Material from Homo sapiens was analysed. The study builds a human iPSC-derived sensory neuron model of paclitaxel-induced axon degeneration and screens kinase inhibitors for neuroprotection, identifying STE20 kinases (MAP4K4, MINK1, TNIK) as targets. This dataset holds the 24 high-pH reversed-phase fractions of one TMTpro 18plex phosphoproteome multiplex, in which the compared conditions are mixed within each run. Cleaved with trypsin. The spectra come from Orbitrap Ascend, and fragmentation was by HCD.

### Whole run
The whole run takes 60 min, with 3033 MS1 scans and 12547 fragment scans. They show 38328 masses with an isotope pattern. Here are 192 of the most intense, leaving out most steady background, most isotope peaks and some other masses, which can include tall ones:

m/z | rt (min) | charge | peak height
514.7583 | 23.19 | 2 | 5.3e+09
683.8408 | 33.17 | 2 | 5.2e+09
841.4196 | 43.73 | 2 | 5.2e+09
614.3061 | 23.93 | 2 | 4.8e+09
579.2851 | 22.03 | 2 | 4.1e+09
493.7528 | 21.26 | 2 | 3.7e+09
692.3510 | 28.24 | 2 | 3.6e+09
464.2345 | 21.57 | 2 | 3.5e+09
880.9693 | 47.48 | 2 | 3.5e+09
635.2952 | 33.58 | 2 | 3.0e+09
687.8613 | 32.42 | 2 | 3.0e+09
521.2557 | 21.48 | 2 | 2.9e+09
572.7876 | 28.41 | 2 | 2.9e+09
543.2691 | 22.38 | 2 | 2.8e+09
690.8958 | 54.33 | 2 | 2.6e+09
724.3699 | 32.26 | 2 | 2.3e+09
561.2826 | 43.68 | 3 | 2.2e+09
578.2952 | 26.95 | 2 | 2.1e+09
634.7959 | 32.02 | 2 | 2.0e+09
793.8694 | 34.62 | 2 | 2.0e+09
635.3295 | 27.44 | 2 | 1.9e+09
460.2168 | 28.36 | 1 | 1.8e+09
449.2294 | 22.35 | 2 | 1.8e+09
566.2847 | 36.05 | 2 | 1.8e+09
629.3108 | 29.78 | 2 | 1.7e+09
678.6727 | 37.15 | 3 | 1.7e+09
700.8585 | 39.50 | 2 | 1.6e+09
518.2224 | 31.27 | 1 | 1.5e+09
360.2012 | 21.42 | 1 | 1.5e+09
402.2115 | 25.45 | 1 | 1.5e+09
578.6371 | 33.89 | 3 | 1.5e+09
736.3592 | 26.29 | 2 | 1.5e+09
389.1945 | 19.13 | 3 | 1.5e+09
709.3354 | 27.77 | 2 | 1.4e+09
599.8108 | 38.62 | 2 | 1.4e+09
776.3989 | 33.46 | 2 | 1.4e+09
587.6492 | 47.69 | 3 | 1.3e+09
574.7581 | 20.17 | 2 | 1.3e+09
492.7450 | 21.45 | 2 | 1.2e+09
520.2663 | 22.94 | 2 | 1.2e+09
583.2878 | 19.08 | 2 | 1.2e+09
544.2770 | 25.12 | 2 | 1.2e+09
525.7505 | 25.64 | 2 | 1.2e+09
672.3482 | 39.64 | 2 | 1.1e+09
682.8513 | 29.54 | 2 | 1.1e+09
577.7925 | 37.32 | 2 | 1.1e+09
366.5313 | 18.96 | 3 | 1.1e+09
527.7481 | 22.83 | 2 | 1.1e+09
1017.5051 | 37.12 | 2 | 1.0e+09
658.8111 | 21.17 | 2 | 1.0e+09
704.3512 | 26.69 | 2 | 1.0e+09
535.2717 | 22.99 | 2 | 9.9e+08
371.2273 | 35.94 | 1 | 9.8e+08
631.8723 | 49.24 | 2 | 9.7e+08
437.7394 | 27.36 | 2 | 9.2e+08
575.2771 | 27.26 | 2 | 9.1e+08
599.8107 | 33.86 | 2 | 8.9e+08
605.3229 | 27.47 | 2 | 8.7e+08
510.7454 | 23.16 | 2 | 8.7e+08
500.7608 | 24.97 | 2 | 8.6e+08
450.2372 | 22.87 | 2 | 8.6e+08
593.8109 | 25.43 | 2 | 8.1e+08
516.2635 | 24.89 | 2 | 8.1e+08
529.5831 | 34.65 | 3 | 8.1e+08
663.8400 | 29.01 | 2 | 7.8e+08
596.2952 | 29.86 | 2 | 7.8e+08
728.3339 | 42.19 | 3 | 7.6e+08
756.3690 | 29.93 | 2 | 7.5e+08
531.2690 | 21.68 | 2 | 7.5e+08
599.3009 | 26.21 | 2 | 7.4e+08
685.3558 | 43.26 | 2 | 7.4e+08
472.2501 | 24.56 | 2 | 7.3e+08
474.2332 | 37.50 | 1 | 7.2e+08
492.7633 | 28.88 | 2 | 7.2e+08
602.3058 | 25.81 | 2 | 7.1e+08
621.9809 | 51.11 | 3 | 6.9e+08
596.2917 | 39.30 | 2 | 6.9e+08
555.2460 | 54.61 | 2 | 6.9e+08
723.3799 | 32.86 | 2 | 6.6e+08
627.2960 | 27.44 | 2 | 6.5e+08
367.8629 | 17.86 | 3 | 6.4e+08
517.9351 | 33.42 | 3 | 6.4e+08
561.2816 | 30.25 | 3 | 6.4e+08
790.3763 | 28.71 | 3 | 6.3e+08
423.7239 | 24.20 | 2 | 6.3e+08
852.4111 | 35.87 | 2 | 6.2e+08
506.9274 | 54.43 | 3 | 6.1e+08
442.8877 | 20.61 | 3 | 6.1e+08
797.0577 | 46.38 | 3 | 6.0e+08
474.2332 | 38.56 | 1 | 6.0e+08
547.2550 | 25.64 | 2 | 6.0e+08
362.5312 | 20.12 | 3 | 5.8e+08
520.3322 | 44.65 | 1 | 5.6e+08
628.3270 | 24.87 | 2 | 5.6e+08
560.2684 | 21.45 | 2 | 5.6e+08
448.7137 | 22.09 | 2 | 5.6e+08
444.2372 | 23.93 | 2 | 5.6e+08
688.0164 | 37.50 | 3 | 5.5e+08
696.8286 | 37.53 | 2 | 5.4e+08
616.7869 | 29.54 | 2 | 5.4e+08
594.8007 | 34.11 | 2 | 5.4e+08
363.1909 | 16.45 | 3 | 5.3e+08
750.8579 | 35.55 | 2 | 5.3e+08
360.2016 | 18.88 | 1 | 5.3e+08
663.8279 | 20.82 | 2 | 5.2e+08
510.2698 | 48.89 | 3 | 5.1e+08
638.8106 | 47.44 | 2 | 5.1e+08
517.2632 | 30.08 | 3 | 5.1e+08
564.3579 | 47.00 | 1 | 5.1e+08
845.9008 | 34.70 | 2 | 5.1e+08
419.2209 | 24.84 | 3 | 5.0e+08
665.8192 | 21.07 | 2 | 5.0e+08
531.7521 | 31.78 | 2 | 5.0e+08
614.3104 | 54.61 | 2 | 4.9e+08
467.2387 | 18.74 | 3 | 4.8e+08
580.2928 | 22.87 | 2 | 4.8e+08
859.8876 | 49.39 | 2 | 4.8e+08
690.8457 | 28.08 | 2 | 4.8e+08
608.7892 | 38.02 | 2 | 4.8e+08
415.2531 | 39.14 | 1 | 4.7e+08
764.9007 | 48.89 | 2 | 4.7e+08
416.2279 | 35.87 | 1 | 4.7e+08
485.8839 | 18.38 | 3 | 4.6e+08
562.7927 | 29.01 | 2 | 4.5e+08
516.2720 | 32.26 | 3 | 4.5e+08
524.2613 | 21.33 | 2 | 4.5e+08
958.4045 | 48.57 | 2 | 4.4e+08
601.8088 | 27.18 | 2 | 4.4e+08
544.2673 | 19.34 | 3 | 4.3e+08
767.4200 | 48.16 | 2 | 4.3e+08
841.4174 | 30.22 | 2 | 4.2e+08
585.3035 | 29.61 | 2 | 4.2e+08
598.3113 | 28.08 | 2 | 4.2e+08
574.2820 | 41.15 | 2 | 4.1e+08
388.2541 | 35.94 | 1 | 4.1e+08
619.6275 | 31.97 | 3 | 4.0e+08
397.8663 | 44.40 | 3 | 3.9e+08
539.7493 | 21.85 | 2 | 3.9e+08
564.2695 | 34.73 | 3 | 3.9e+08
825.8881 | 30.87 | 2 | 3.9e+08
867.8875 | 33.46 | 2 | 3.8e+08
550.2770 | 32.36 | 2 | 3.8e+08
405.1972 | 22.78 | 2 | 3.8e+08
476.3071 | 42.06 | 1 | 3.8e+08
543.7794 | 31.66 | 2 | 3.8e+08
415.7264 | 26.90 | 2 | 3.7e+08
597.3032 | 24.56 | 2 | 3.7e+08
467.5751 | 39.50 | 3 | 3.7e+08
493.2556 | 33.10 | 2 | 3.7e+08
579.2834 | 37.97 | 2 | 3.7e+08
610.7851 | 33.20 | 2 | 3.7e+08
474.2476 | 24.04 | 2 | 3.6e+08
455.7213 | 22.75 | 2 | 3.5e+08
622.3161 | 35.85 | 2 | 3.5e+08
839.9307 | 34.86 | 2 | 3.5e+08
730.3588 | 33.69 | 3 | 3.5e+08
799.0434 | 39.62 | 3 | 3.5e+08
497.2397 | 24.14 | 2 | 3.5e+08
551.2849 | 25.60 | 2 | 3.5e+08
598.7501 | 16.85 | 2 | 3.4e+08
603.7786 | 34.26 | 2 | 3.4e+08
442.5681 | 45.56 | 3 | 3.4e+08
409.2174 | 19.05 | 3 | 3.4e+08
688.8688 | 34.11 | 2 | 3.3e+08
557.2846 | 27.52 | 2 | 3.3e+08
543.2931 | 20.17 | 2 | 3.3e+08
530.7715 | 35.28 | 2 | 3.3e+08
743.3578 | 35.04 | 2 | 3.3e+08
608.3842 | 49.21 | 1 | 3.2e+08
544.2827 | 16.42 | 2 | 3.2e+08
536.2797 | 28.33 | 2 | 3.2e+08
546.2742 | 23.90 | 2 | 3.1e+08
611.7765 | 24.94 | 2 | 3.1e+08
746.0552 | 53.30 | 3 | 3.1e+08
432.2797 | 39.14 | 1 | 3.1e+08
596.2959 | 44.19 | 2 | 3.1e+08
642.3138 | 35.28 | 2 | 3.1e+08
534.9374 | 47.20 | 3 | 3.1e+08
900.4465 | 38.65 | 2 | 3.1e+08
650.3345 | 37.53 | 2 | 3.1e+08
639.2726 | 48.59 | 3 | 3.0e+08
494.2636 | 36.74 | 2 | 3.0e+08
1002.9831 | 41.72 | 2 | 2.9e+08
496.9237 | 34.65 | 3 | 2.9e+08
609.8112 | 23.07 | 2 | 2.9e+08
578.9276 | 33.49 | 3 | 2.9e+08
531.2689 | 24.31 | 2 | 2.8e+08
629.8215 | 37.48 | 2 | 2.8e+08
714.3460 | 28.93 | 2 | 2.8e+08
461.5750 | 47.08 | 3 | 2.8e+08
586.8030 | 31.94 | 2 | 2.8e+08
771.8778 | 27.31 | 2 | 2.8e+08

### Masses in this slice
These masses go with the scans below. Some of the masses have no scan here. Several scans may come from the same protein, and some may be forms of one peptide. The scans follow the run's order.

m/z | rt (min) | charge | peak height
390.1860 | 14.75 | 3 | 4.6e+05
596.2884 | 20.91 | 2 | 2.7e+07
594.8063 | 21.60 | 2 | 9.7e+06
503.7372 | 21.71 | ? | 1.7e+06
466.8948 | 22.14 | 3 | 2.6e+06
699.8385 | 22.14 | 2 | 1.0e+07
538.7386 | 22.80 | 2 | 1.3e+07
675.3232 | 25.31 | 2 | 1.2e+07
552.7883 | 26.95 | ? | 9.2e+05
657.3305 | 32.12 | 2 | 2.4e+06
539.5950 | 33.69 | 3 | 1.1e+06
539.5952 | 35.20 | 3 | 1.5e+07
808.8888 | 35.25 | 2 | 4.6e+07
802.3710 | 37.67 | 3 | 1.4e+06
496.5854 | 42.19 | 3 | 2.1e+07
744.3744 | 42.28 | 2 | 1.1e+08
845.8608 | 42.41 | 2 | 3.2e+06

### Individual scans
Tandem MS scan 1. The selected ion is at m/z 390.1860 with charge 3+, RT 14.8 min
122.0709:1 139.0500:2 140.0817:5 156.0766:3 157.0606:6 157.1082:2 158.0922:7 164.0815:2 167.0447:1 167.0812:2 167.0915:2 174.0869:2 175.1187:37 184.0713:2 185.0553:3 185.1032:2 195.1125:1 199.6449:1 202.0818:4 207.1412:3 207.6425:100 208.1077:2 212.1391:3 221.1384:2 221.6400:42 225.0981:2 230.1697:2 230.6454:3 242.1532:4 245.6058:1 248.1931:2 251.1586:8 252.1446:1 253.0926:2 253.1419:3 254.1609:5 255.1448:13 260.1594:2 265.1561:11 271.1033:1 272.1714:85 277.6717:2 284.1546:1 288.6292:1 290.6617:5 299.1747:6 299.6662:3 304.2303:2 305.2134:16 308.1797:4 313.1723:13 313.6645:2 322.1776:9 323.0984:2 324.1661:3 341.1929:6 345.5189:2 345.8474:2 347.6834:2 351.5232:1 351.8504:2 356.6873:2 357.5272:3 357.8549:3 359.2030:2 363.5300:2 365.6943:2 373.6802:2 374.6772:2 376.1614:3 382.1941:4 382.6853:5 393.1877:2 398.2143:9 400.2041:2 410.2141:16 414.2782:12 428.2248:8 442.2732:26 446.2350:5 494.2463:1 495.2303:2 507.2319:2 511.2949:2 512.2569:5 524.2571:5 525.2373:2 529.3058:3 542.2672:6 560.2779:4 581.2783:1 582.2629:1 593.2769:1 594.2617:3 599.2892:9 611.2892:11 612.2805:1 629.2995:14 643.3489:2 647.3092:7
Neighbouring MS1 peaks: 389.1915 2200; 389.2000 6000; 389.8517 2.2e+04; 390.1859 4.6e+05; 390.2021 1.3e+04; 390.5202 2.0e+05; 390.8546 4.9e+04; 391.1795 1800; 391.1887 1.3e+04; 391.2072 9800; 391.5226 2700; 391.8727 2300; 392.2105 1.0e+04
Putative peptide: [+304.2071]-HSNSS[+79.9663]PR (50%) or [+304.2071]-HSNS[+79.9663]SPR (40%) or [+304.2071]-HS[+79.9663]NSSPR (5%)
These differ only in where the modification sits.
Source protein: Heterogeneous nuclear ribonucleoprotein D0 (HNRNPD, Q14103)
Peak assignments for the leading candidate: {"175.1187": "y(1) +R", "272.1714": "y(2) +P", "442.2732": "b(1) +[+304.2071]-H", "221.6400": "b(1)++", "529.3058": "b(2) +S", "265.1561": "b(2)++", "643.3489": "b(3) +N", "322.1776": "b(3)++", "365.6943": "b(4)++ +S", "157.1082": "y(1)-H2O", "158.0922": "y(1)-NH3", "254.1609": "y(2)-H2O", "255.1448": "y(2)-NH3", "341.1929": "y(3)-H3PO4", "428.2248": "y(4)-H3PO4", "542.2672": "y(5)-H3PO4", "629.2995": "y(6)-H3PO4", "511.2949": "b(2)-H2O", "313.1723": "b(3)-H2O++", "313.6645": "b(3)-NH3++", "356.6873": "b(4)-H2O++", "400.2041": "b(5)-H3PO4++", "414.2782": "a(1)", "357.5272": "p-H3PO4+++", "174.0869": "internal SN-CO", "184.0713": "internal SN-H2O", "202.0818": "internal SN", "305.2134": "whole tag"}

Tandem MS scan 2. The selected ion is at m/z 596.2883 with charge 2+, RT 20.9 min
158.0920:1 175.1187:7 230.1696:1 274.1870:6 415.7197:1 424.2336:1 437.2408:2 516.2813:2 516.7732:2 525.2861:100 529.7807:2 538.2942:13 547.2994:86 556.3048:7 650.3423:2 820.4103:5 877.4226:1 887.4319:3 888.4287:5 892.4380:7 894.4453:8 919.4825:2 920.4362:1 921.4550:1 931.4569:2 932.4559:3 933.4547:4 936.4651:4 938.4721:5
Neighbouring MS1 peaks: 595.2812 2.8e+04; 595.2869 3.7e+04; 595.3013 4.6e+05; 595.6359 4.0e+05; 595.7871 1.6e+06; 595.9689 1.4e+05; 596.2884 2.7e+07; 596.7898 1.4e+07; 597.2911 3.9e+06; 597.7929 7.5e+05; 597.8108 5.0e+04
Putative peptide: [+304.2071]-SSGNTS[+79.9663]VR (75%) or [+304.2071]-SSGNT[+79.9663]SVR (15%)
These differ only in where the modification sits.
Source protein: Cilia- and flagella-associated protein 418 (CFAP418, Q96NL8)
Peak assignments for the leading candidate: {"175.1187": "y(1) +R", "274.1870": "y(2) +V", "650.3423": "b(4)", "158.0920": "y(1)-NH3", "820.4103": "b(6)-H3PO4", "919.4825": "b(7)-H3PO4", "547.2994": "p-H3PO4++"}

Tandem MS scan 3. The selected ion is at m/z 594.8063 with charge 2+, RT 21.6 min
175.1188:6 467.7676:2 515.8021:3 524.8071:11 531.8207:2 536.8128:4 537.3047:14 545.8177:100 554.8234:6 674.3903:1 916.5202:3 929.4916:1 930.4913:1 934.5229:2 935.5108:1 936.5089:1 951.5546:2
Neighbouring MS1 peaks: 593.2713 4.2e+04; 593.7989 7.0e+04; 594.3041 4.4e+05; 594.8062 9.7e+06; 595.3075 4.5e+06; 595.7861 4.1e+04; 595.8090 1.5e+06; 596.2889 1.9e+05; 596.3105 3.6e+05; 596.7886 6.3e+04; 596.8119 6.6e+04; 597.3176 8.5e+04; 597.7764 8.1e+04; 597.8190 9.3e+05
Putative peptide: [+304.2071]-RS[+79.9663]GSLER (45%) or [+304.2071]-RSGS[+79.9663]LER (45%)
These differ only in where the modification sits.
Source protein: RNA-binding protein 12B (RBM12B, Q8IXT5) (or a close relative)
Peak assignments for the leading candidate: {"175.1188": "y(1) +R", "674.3903": "b(4)-H3PO4", "916.5202": "b(6)-H3PO4", "545.8177": "p-H3PO4++"}

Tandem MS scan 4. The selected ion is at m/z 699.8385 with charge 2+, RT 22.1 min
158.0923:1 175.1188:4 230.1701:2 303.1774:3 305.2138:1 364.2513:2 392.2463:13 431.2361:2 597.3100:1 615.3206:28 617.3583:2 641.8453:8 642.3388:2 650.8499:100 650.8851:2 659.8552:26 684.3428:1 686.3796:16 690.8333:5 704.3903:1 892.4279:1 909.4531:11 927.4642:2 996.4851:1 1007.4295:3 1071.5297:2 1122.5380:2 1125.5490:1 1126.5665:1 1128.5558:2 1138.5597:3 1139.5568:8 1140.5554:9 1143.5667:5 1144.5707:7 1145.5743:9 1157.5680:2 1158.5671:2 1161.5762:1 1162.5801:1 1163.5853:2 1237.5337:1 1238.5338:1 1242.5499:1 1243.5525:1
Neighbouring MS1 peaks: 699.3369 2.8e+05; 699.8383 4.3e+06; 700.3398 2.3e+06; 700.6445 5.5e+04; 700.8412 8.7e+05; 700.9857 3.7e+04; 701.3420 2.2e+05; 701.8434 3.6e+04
Putative peptide: [+304.2071]-SPQS[+79.9663]PSQGAR (95%) or [+304.2071]-SPQSPS[+79.9663]QGAR (5%)
These differ only in where the modification sits.
Source protein: Proline-rich basic protein 1 (PROB1, E7EW31)
Peak assignments for the leading candidate: {"175.1188": "y(1) +R", "303.1774": "y(3) +GA", "431.2361": "y(4) +Q", "615.3206": "y(6) +PS", "1007.4295": "y(9) +PQS[+79.9663]", "392.2463": "b(1) +[+304.2071]-S", "617.3583": "b(3) +PQ", "158.0923": "y(1)-NH3", "597.3100": "y(6)-H2O", "684.3428": "y(7)-H3PO4", "909.4531": "y(9)-H3PO4", "686.3796": "b(4)-H3PO4", "364.2513": "a(1)", "650.8499": "p-H3PO4++", "690.8333": "p-H2O++", "305.2138": "whole tag"}

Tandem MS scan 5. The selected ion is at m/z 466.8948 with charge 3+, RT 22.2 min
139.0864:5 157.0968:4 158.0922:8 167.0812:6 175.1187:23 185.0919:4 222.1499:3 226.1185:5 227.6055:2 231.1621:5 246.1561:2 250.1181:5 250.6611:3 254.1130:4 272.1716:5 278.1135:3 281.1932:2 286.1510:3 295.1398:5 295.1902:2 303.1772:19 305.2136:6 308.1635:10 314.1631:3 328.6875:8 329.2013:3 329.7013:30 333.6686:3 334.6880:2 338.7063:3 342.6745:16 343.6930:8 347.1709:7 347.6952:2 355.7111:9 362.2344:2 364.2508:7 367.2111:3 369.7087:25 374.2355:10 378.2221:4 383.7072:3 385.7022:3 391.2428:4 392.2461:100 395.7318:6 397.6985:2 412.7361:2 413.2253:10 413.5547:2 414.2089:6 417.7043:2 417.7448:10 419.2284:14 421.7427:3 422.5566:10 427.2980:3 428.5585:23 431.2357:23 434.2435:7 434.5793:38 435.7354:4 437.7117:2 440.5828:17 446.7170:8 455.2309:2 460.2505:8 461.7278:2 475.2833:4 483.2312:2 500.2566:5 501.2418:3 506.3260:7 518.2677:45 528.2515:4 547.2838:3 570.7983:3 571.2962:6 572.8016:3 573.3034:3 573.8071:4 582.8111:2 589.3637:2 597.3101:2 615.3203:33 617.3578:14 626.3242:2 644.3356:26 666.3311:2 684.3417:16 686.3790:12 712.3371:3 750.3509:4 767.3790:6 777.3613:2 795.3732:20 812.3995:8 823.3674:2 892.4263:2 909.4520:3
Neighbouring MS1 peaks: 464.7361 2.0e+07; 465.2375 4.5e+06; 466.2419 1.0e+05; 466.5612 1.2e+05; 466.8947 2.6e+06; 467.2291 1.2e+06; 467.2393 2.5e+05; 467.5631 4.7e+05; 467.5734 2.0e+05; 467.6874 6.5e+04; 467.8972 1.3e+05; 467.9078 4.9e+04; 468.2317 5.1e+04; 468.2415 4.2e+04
Same neutral mass as scan 4, in a different charge state and at about the same time. Shared peaks include that scan's b(1), b(3), y(1), y(3), y(4) and y(6).
Putative peptide: [+304.2071]-SPQS[+79.9663]PSQGAR (99%)
Source protein: Proline-rich basic protein 1 (PROB1, E7EW31)
Peak assignments: {"175.1187": "y(1) +R", "246.1561": "y(2) +A", "303.1772": "y(3) +G", "431.2357": "y(4) +Q", "518.2677": "y(5) +S", "615.3203": "y(6) +P", "308.1635": "y(6)++", "392.2461": "b(1) +[+304.2071]-S", "617.3578": "b(3) +PQ", "158.0922": "y(1)-NH3", "286.1510": "y(3)-NH3", "413.2253": "y(4)-H2O", "414.2089": "y(4)-NH3", "500.2566": "y(5)-H2O", "501.2418": "y(5)-NH3", "597.3101": "y(6)-H2O", "684.3417": "y(7)-H3PO4", "342.6745": "y(7)-H3PO4++", "812.3995": "y(8)-H3PO4", "909.4520": "y(9)-H3PO4", "455.2309": "y(9)-H3PO4++", "686.3790": "b(4)-H3PO4", "364.2508": "a(1)", "589.3637": "a(3)", "157.0968": "internal PS-CO", "167.0812": "internal PS-H2O", "185.0919": "internal PS", "226.1185": "internal PQ", "305.2136": "whole tag"}

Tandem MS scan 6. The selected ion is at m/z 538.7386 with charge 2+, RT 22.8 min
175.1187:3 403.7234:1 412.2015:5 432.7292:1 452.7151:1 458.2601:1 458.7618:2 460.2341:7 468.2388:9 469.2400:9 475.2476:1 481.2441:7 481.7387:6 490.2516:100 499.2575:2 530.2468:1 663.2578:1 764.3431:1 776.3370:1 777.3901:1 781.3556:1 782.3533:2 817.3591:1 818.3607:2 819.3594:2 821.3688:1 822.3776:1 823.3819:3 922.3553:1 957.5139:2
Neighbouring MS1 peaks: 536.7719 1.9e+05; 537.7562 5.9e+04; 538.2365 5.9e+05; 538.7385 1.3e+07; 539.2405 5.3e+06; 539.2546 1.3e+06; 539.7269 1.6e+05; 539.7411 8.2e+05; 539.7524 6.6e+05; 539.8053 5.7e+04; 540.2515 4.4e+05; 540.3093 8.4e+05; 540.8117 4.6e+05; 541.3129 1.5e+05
Putative peptide: no reliable match

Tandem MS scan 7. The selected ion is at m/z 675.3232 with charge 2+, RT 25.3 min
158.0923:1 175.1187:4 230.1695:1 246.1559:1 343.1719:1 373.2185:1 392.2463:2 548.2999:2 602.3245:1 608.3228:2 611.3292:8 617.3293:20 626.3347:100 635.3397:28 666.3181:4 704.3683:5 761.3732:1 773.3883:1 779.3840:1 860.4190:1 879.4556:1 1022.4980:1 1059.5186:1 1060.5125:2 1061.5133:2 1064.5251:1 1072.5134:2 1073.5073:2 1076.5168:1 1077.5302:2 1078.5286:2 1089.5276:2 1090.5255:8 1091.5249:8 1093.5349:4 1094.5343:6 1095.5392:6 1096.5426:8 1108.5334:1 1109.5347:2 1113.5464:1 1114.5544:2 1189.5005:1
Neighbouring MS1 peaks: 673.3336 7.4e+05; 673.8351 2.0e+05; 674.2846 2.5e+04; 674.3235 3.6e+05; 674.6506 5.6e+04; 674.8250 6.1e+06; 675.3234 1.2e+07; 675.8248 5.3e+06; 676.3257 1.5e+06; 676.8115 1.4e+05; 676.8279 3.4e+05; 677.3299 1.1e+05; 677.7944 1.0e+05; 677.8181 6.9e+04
Putative peptide: [+304.2071]-SSS[+79.9663]SGSLNAR (65%) or [+304.2071]-SS[+79.9663]SSGSLNAR (30%)
These differ only in where the modification sits.
Source protein: Coiled-coil domain-containing protein 186 (CCDC186, Q7Z3E2)
Peak assignments for the leading candidate: {"175.1187": "y(1) +R", "246.1559": "y(2) +A", "704.3683": "y(7)", "392.2463": "b(1) +[+304.2071]-S", "158.0923": "y(1)-NH3", "343.1719": "y(3)-NH3", "773.3883": "y(8)-H3PO4", "860.4190": "y(9)-H3PO4", "548.2999": "b(3)-H3PO4", "779.3840": "b(6)-H3PO4", "626.3347": "p-H3PO4++", "666.3181": "p-H2O++"}

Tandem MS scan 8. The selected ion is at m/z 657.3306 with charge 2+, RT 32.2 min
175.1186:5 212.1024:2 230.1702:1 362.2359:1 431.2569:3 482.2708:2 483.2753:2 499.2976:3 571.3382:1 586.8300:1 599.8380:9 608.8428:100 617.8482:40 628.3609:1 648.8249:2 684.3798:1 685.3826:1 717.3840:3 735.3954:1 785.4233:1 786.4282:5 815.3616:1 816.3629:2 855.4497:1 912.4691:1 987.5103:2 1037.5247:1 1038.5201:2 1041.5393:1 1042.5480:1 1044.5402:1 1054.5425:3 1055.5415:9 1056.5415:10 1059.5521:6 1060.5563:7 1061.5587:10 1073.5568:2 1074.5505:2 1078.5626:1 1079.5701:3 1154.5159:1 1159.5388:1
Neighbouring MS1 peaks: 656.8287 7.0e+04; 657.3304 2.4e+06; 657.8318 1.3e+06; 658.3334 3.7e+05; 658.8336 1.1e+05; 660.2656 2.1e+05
Putative peptide: [+304.2071]-GS[+79.9663]TGGAPNLR (90%)
Source protein: Segment polarity protein dishevelled homolog DVL-2 (DVL2, O14641)
Peak assignments: {"175.1186": "y(1) +R", "499.2976": "y(4) +PNL", "684.3798": "y(7) +GGA", "785.4233": "y(8) +T", "362.2359": "b(1) +[+304.2071]-G", "815.3616": "b(6)", "482.2708": "y(4)-NH3", "431.2569": "b(2)-H3PO4", "717.3840": "b(6)-H3PO4"}

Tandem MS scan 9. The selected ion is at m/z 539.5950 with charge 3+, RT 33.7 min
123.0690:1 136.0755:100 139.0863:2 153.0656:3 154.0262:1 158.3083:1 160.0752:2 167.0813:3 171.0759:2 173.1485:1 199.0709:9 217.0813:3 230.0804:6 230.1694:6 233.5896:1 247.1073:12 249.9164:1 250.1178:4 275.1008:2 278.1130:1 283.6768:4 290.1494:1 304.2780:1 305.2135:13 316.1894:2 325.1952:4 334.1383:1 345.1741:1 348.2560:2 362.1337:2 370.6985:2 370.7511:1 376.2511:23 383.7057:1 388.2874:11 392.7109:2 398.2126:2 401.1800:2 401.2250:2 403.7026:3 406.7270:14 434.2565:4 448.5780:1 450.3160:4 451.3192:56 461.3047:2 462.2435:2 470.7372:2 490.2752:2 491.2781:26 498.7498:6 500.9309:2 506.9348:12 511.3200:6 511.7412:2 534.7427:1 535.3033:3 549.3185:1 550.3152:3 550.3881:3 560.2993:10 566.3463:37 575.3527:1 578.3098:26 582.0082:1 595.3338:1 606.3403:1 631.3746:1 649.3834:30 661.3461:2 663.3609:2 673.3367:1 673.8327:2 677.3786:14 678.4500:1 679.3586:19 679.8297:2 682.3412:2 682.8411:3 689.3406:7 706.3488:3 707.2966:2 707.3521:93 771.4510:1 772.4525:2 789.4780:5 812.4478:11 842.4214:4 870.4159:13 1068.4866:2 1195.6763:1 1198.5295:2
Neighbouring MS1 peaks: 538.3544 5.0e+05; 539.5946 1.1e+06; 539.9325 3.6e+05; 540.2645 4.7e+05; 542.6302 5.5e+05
Putative peptide: [+304.2071]-ADSEYT[+79.9663]DK[+304.2071] (99%)
Source protein: Ephrin type-B receptor 2 (EPHB2, P29323)
Peak assignments: {"451.3192": "y(1) +K[+304.2071]", "566.3463": "y(2) +D", "283.6768": "y(2)++", "376.2511": "b(1) +[+304.2071]-A", "491.2781": "b(2) +D", "578.3098": "b(3) +S", "707.3521": "b(4) +E", "870.4159": "b(5) +Y", "549.3185": "y(2)-NH3", "649.3834": "y(3)-H3PO4", "325.1952": "y(3)-H3PO4++", "812.4478": "y(4)-H3PO4", "406.7270": "y(4)-H3PO4++", "560.2993": "b(3)-H2O", "689.3406": "b(4)-H2O", "1068.4866": "b(7)-H3PO4", "348.2560": "a(1)", "550.3152": "a(3)", "679.3586": "a(4)", "842.4214": "a(5)", "506.9348": "p-H3PO4+++", "199.0709": "internal SE-H2O", "217.0813": "internal SE", "136.0755": "imm. Y", "305.2135": "whole tag"}

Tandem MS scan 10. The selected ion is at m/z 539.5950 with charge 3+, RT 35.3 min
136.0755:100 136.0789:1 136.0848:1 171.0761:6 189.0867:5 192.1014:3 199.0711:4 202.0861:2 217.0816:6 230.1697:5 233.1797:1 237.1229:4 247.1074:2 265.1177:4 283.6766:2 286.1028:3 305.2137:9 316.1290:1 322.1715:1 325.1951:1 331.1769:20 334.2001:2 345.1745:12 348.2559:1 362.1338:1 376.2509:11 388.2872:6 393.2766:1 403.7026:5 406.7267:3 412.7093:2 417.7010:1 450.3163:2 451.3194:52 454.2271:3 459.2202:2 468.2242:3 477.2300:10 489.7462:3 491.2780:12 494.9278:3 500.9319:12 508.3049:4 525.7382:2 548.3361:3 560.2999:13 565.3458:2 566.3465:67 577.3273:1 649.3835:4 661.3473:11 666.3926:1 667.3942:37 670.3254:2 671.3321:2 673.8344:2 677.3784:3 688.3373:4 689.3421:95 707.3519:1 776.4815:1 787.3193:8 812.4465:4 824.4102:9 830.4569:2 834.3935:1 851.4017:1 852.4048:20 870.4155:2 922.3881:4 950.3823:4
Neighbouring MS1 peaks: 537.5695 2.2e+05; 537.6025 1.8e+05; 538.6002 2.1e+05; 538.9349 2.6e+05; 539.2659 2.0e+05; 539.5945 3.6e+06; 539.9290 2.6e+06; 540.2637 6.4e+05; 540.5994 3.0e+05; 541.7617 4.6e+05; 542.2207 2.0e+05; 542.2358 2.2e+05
Same precursor as scan 9, but 2 min later. A modification may sit on another residue here, which would move the fragments between the two sites. Shared peaks include that scan's b(1), b(2), y(1), y(2) and y(2)++.
Putative peptide: [+304.2071]-ADS[+79.9663]EYTDK[+304.2071] (99%)
Source protein: Ephrin type-B receptor 2 (EPHB2, P29323)
Peak assignments: {"451.3194": "y(1) +K[+304.2071]", "566.3465": "y(2) +D", "283.6766": "y(2)++", "667.3942": "y(3) +T", "334.2001": "y(3)++", "830.4569": "y(4) +Y", "376.2509": "b(1) +[+304.2071]-A", "491.2780": "b(2) +D", "787.3193": "b(4) +S[+79.9663]E", "950.3823": "b(5) +Y", "548.3361": "y(2)-H2O", "649.3835": "y(3)-H2O", "325.1951": "y(3)-H2O++", "812.4465": "y(4)-H2O", "406.7267": "y(4)-H2O++", "560.2999": "b(3)-H3PO4", "689.3421": "b(4)-H3PO4", "852.4048": "b(5)-H3PO4", "348.2559": "a(1)", "922.3881": "a(5)", "189.0867": "internal TD-CO", "199.0711": "internal TD-H2O", "217.0816": "internal TD", "237.1229": "internal YT-CO", "247.1074": "internal YT-H2O", "265.1177": "internal YT", "136.0755": "imm. Y", "305.2137": "whole tag"}

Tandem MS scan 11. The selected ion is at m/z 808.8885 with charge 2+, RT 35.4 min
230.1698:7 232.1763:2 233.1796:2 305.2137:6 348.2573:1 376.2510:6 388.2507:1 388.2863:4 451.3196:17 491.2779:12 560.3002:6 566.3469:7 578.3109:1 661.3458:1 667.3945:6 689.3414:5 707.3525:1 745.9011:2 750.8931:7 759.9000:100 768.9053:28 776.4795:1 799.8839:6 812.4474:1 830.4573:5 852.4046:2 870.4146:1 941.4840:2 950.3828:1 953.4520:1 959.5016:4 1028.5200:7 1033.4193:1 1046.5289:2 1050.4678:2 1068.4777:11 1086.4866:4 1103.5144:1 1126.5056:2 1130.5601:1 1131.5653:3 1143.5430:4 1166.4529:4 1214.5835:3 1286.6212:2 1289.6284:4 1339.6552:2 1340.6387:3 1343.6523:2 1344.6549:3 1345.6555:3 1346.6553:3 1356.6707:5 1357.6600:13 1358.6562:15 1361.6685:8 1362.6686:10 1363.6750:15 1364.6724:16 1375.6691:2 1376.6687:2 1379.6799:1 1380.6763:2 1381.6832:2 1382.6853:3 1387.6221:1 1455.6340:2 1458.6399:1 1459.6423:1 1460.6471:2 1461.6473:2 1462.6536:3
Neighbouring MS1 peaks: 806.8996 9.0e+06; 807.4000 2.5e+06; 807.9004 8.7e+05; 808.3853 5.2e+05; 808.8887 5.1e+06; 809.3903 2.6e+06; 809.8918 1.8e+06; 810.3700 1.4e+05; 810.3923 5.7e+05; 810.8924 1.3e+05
The same neutral mass as scan 9, in a different charge state, but 2 min later. A modification may sit on another residue here, which would move the fragments between the two sites. Shared peaks include that scan's b(1), b(2), y(1) and y(2).
Putative peptide: [+304.2071]-ADS[+79.9663]EYTDK[+304.2071] (99%)
Source protein: Ephrin type-B receptor 2 (EPHB2, P29323)
Peak assignments: {"451.3196": "y(1) +K[+304.2071]", "566.3469": "y(2) +D", "667.3945": "y(3) +T", "830.4573": "y(4) +Y", "959.5016": "y(5) +E", "1126.5056": "y(6) +S[+79.9663]", "376.2510": "b(1) +[+304.2071]-A", "491.2779": "b(2) +D", "950.3828": "b(5) +S[+79.9663]EY", "1166.4529": "b(7) +TD", "812.4474": "y(4)-H2O", "941.4840": "y(5)-H2O", "1028.5200": "y(6)-H3PO4", "1143.5430": "y(7)-H3PO4", "560.3002": "b(3)-H3PO4", "689.3414": "b(4)-H3PO4", "852.4046": "b(5)-H3PO4", "953.4520": "b(6)-H3PO4", "1033.4193": "b(6)-H2O", "1068.4777": "b(7)-H3PO4", "348.2573": "a(1)", "759.9000": "p-H3PO4++", "799.8839": "p-H2O++", "305.2137": "whole tag"}

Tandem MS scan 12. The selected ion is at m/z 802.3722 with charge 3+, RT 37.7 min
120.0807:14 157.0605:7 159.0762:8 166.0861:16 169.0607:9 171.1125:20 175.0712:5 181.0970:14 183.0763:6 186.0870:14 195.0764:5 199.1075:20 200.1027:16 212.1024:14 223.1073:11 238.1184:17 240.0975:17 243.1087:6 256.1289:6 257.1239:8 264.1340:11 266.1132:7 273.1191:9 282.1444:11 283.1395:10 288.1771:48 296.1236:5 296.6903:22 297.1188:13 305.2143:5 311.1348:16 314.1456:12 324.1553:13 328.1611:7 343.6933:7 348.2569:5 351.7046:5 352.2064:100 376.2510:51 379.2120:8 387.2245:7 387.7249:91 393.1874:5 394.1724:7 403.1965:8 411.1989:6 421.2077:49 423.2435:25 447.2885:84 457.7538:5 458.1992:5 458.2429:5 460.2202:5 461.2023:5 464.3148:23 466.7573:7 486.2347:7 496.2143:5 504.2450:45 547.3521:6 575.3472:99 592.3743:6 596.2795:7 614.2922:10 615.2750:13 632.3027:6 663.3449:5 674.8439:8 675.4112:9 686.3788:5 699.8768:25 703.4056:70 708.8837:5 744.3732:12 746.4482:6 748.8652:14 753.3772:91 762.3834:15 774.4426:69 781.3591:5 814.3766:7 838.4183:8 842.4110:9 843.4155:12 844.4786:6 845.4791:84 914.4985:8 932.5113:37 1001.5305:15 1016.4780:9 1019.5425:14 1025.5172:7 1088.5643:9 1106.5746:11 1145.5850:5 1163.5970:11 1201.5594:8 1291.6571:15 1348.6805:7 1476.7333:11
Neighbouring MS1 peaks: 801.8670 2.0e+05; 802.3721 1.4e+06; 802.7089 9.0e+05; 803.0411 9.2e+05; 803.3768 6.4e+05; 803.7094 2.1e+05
Putative peptide: [+304.2071]-AAQQAASSSGQGQQAQT[+79.9663]PTGF (99%)
Source protein: Isoform 3 of Casein kinase I isoform alpha (CSNK1A1, P48729-3)
Peak assignments: {"166.0861": "y(1) +F", "223.1073": "y(2) +G", "324.1553": "y(3) +T", "421.2077": "y(4) +P", "376.2510": "b(1) +[+304.2071]-A", "447.2885": "b(2) +A", "575.3472": "b(3) +Q", "703.4056": "b(4) +Q", "774.4426": "b(5) +A", "845.4791": "b(6) +A", "932.5113": "b(7) +S", "1019.5425": "b(8) +S", "1106.5746": "b(9) +S", "1163.5970": "b(10) +G", "1291.6571": "b(11) +Q", "1348.6805": "b(12) +G", "1476.7333": "b(13) +Q", "403.1965": "y(4)-H2O", "504.2450": "y(5)-H3PO4", "632.3027": "y(6)-H3PO4", "1016.4780": "y(10)-H3PO4", "1201.5594": "y(12)-H3PO4", "686.3788": "b(4)-NH3", "914.4985": "b(7)-H2O", "1001.5305": "b(8)-H2O", "1088.5643": "b(9)-H2O", "1145.5850": "b(10)-H2O", "348.2569": "a(1)", "547.3521": "a(3)", "675.4112": "a(4)", "746.4482": "a(5)", "157.0605": "internal SS-H2O", "159.0762": "internal AS", "171.1125": "internal PT-CO", "175.0712": "internal SS", "181.0970": "internal PT-H2O", "186.0870": "internal GQ", "199.1075": "internal PT", "200.1027": "internal AQ", "238.1184": "internal PTG-H2O", "243.1087": "internal GQG", "256.1289": "internal PTG", "257.1239": "internal QQ", "273.1191": "internal SGQ", "314.1456": "internal QGQ", "328.1611": "internal AQQ", "120.0807": "imm. F", "305.2143": "whole tag"}

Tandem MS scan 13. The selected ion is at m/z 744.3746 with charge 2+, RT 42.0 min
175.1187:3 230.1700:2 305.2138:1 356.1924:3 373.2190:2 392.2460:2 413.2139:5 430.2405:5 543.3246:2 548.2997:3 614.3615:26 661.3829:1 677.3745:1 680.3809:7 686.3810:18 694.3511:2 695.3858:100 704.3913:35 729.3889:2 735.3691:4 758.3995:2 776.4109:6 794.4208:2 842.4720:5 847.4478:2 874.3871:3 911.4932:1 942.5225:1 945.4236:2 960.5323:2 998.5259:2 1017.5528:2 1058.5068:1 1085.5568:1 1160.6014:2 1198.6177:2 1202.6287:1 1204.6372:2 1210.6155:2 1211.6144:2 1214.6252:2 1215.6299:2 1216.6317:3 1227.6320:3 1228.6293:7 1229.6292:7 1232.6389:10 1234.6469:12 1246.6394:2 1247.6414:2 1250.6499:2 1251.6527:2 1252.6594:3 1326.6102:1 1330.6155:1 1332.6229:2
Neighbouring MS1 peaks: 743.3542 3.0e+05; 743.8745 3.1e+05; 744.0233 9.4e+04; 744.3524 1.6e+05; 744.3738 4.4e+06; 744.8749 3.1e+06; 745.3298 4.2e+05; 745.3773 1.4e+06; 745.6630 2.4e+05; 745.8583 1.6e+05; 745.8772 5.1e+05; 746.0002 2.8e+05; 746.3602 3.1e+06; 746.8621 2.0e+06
Putative peptide: [+304.2071]-SSS[+79.9663]LDALGPTR (75%) or [+304.2071]-SS[+79.9663]SLDALGPTR (20%)
These differ only in where the modification sits.
Source protein: Uncharacterized protein C1orf198 (C1orf198, Q9H425)
Peak assignments for the leading candidate: {"175.1187": "y(1) +R", "373.2190": "y(3) +PT", "430.2405": "y(4) +G", "543.3246": "y(5) +L", "614.3615": "y(6) +A", "729.3889": "y(7) +D", "842.4720": "y(8) +L", "392.2460": "b(1) +[+304.2071]-S", "874.3871": "b(5)", "945.4236": "b(6) +A", "1058.5068": "b(7) +L", "356.1924": "y(3)-NH3", "413.2139": "y(4)-NH3", "911.4932": "y(9)-H3PO4", "998.5259": "y(10)-H3PO4", "548.2997": "b(3)-H3PO4", "661.3829": "b(4)-H3PO4", "776.4109": "b(5)-H3PO4", "847.4478": "b(6)-H3PO4", "960.5323": "b(7)-H3PO4", "1017.5528": "b(8)-H3PO4", "695.3858": "p-H3PO4++", "735.3691": "p-H2O++", "305.2138": "whole tag"}

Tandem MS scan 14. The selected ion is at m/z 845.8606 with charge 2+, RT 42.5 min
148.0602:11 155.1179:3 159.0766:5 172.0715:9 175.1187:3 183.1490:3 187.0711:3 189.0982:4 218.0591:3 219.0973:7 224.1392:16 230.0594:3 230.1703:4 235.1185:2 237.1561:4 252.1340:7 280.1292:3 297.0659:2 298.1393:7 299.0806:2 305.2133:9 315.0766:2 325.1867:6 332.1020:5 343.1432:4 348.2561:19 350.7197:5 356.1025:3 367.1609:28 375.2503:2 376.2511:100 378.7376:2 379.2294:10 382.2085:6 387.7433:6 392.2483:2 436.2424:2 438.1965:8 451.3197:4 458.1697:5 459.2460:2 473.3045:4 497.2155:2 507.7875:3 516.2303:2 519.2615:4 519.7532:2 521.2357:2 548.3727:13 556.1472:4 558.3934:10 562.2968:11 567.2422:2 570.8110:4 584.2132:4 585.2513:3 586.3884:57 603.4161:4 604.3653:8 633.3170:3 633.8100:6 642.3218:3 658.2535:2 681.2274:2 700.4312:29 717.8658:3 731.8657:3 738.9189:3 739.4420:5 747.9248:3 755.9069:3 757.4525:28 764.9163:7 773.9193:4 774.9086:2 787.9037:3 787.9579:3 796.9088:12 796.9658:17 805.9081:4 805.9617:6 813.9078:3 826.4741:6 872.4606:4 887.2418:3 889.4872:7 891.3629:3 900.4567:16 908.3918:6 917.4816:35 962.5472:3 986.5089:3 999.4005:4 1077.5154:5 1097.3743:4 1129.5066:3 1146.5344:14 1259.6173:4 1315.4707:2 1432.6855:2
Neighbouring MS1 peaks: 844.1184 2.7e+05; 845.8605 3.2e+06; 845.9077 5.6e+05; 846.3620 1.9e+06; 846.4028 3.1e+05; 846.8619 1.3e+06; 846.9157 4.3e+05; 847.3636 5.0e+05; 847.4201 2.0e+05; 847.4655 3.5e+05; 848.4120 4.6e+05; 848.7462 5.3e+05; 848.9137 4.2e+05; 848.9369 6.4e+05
Putative peptide: [+304.2071]-APINGC[+57.0215]C[+57.0215]S[+79.9663]LDAE (99%)
Source protein: cGMP-dependent 3',5'-cyclic phosphodiesterase (PDE2A, O00408)
Peak assignments: {"148.0602": "y(1) +E", "219.0973": "y(2) +A", "1315.4707": "y(11)", "376.2511": "b(1) +[+304.2071]-A", "473.3045": "b(2) +P", "586.3884": "b(3) +I", "700.4312": "b(4) +N", "757.4525": "b(5) +G", "917.4816": "b(6) +C[+57.0215]", "1077.5154": "b(7) +C[+57.0215]", "516.2303": "y(5)-H3PO4", "739.4420": "b(5)-H2O", "900.4567": "b(6)-NH3", "1146.5344": "b(8)-H3PO4", "1259.6173": "b(9)-H3PO4", "348.2561": "a(1)", "558.3934": "a(3)", "889.4872": "a(6)", "159.0766": "internal DA-CO", "172.0715": "internal NG", "187.0711": "internal DA", "218.0591": "internal GC[+57.0215]", "325.1867": "internal PIN", "332.1020": "internal NGC[+57.0215]", "382.2085": "internal PING", "556.1472": "internal C[+57.0215]S[+79.9663]LD", "305.2133": "whole tag"}

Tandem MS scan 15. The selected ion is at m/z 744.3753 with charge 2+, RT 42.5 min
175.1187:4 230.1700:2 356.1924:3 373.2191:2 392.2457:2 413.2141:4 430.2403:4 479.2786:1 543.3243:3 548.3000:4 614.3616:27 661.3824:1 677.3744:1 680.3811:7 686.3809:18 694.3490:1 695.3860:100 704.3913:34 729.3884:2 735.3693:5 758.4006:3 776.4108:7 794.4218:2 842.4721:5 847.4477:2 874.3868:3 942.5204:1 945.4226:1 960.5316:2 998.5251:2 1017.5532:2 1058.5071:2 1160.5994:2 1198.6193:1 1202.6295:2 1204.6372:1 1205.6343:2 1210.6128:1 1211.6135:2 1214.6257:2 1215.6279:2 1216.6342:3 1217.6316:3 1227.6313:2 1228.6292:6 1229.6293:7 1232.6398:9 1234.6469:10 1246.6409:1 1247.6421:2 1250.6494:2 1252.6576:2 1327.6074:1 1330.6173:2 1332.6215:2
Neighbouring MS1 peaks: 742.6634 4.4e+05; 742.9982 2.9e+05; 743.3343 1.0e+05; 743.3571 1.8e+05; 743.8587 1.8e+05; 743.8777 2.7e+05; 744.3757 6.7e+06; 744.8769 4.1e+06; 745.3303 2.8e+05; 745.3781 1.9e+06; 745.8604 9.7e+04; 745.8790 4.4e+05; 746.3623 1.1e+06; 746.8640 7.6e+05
Putative peptide: [+304.2071]-SSS[+79.9663]LDALGPTR (95%)
Source protein: Uncharacterized protein C1orf198 (C1orf198, Q9H425)
Peak assignments: {"175.1187": "y(1) +R", "373.2191": "y(3) +PT", "430.2403": "y(4) +G", "543.3243": "y(5) +L", "614.3616": "y(6) +A", "729.3884": "y(7) +D", "842.4721": "y(8) +L", "392.2457": "b(1) +[+304.2071]-S", "479.2786": "b(2) +S", "874.3868": "b(5) +S[+79.9663]LD", "945.4226": "b(6) +A", "1058.5071": "b(7) +L", "356.1924": "y(3)-NH3", "413.2141": "y(4)-NH3", "998.5251": "y(10)-H3PO4", "548.3000": "b(3)-H3PO4", "661.3824": "b(4)-H3PO4", "776.4108": "b(5)-H3PO4", "847.4477": "b(6)-H3PO4", "960.5316": "b(7)-H3PO4", "1017.5532": "b(8)-H3PO4", "695.3860": "p-H3PO4++", "735.3693": "p-H2O++"}

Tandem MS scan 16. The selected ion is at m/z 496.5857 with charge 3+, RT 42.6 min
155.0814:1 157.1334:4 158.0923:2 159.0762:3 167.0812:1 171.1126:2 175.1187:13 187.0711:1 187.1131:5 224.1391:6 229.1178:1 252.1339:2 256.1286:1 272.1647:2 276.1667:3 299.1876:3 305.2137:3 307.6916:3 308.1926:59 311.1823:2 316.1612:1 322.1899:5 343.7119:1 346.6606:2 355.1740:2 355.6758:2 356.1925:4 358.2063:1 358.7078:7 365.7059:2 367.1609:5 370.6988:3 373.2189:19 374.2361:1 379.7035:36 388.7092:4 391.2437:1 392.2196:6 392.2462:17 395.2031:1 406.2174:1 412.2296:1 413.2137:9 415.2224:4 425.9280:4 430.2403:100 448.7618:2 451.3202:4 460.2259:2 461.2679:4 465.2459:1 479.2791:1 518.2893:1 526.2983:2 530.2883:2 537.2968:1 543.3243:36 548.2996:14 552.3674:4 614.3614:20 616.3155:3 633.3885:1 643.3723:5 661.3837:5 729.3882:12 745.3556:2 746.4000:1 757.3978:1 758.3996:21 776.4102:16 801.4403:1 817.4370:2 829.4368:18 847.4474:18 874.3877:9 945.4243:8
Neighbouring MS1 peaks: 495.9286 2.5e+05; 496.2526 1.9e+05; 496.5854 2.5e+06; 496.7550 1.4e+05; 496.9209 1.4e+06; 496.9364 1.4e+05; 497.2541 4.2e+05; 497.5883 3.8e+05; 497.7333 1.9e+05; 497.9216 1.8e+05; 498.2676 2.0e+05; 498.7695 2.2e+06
Same neutral mass as scan 15, in a different charge state and at about the same time. Recurring here: scan 15's b(5), b(6), y(1), y(3), y(4), y(5), y(6) and y(7).
Putative peptide: [+304.2071]-SSS[+79.9663]LDALGPTR (95%) or [+304.2071]-SS[+79.9663]SLDALGPTR (5%)
These differ only in where the modification sits.
Source protein: Uncharacterized protein C1orf198 (C1orf198, Q9H425)
Peak assignments for the leading candidate: {"175.1187": "y(1) +R", "276.1667": "y(2) +T", "373.2189": "y(3) +P", "187.1131": "y(3)++", "430.2403": "y(4) +G", "543.3243": "y(5) +L", "272.1647": "y(5)++", "614.3614": "y(6) +A", "729.3882": "y(7) +D", "392.2462": "b(1) +[+304.2071]-S", "479.2791": "b(2) +S", "874.3877": "b(5) +S[+79.9663]LD", "945.4243": "b(6) +A", "158.0923": "y(1)-NH3", "356.1925": "y(3)-NH3", "412.2296": "y(4)-H2O", "413.2137": "y(4)-NH3", "526.2983": "y(5)-NH3", "461.2679": "b(2)-H2O", "548.2996": "b(3)-H3PO4", "661.3837": "b(4)-H3PO4", "776.4102": "b(5)-H3PO4", "847.4474": "b(6)-H3PO4", "155.0814": "internal GP", "159.0762": "internal DA-CO", "171.1126": "internal LG", "187.0711": "internal DA", "229.1178": "internal LD", "256.1286": "internal GPT", "305.2137": "whole tag"}

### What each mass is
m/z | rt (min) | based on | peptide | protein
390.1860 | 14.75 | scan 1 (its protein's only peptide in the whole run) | [+304.2071]-HSNSS[+79.9663]PR (site uncertain) | HNRNPD (rests on one peptide)
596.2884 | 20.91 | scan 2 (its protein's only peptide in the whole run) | [+304.2071]-SSGNTS[+79.9663]VR (site uncertain) | CFAP418 (rests on one peptide)
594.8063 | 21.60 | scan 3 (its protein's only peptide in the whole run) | [+304.2071]-RS[+79.9663]GSLER (site uncertain) | RBM12B (or a close relative) (rests on one peptide)
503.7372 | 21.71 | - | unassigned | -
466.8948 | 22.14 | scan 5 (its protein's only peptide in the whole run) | [+304.2071]-SPQS[+79.9663]PSQGAR | PROB1 (rests on one peptide)
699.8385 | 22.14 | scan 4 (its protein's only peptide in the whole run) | [+304.2071]-SPQS[+79.9663]PSQGAR (site uncertain) | PROB1 (rests on one peptide)
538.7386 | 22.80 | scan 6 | unassigned | -
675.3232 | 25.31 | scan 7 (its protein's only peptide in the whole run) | [+304.2071]-SSS[+79.9663]SGSLNAR (site uncertain) | CCDC186 (rests on one peptide)
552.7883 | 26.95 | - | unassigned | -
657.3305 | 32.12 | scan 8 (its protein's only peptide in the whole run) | [+304.2071]-GS[+79.9663]TGGAPNLR | DVL2 (rests on one peptide)
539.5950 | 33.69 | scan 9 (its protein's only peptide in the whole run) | [+304.2071]-ADSEYT[+79.9663]DK[+304.2071] | EPHB2 (rests on one peptide)
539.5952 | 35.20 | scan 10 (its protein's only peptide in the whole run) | [+304.2071]-ADS[+79.9663]EYTDK[+304.2071] | EPHB2 (rests on one peptide)
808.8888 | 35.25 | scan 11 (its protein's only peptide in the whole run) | [+304.2071]-ADS[+79.9663]EYTDK[+304.2071] | EPHB2 (rests on one peptide)
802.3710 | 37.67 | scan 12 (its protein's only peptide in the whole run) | [+304.2071]-AAQQAASSSGQGQQAQT[+79.9663]PTGF | CSNK1A1 (rests on one peptide)
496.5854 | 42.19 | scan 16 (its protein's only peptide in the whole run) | [+304.2071]-SSS[+79.9663]LDALGPTR (site uncertain) | C1orf198 (rests on one peptide)
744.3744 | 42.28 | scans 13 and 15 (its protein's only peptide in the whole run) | [+304.2071]-SSS[+79.9663]LDALGPTR | C1orf198 (rests on one peptide)
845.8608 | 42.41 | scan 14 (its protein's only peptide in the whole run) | [+304.2071]-APINGC[+57.0215]C[+57.0215]S[+79.9663]LDAE | PDE2A (rests on one peptide)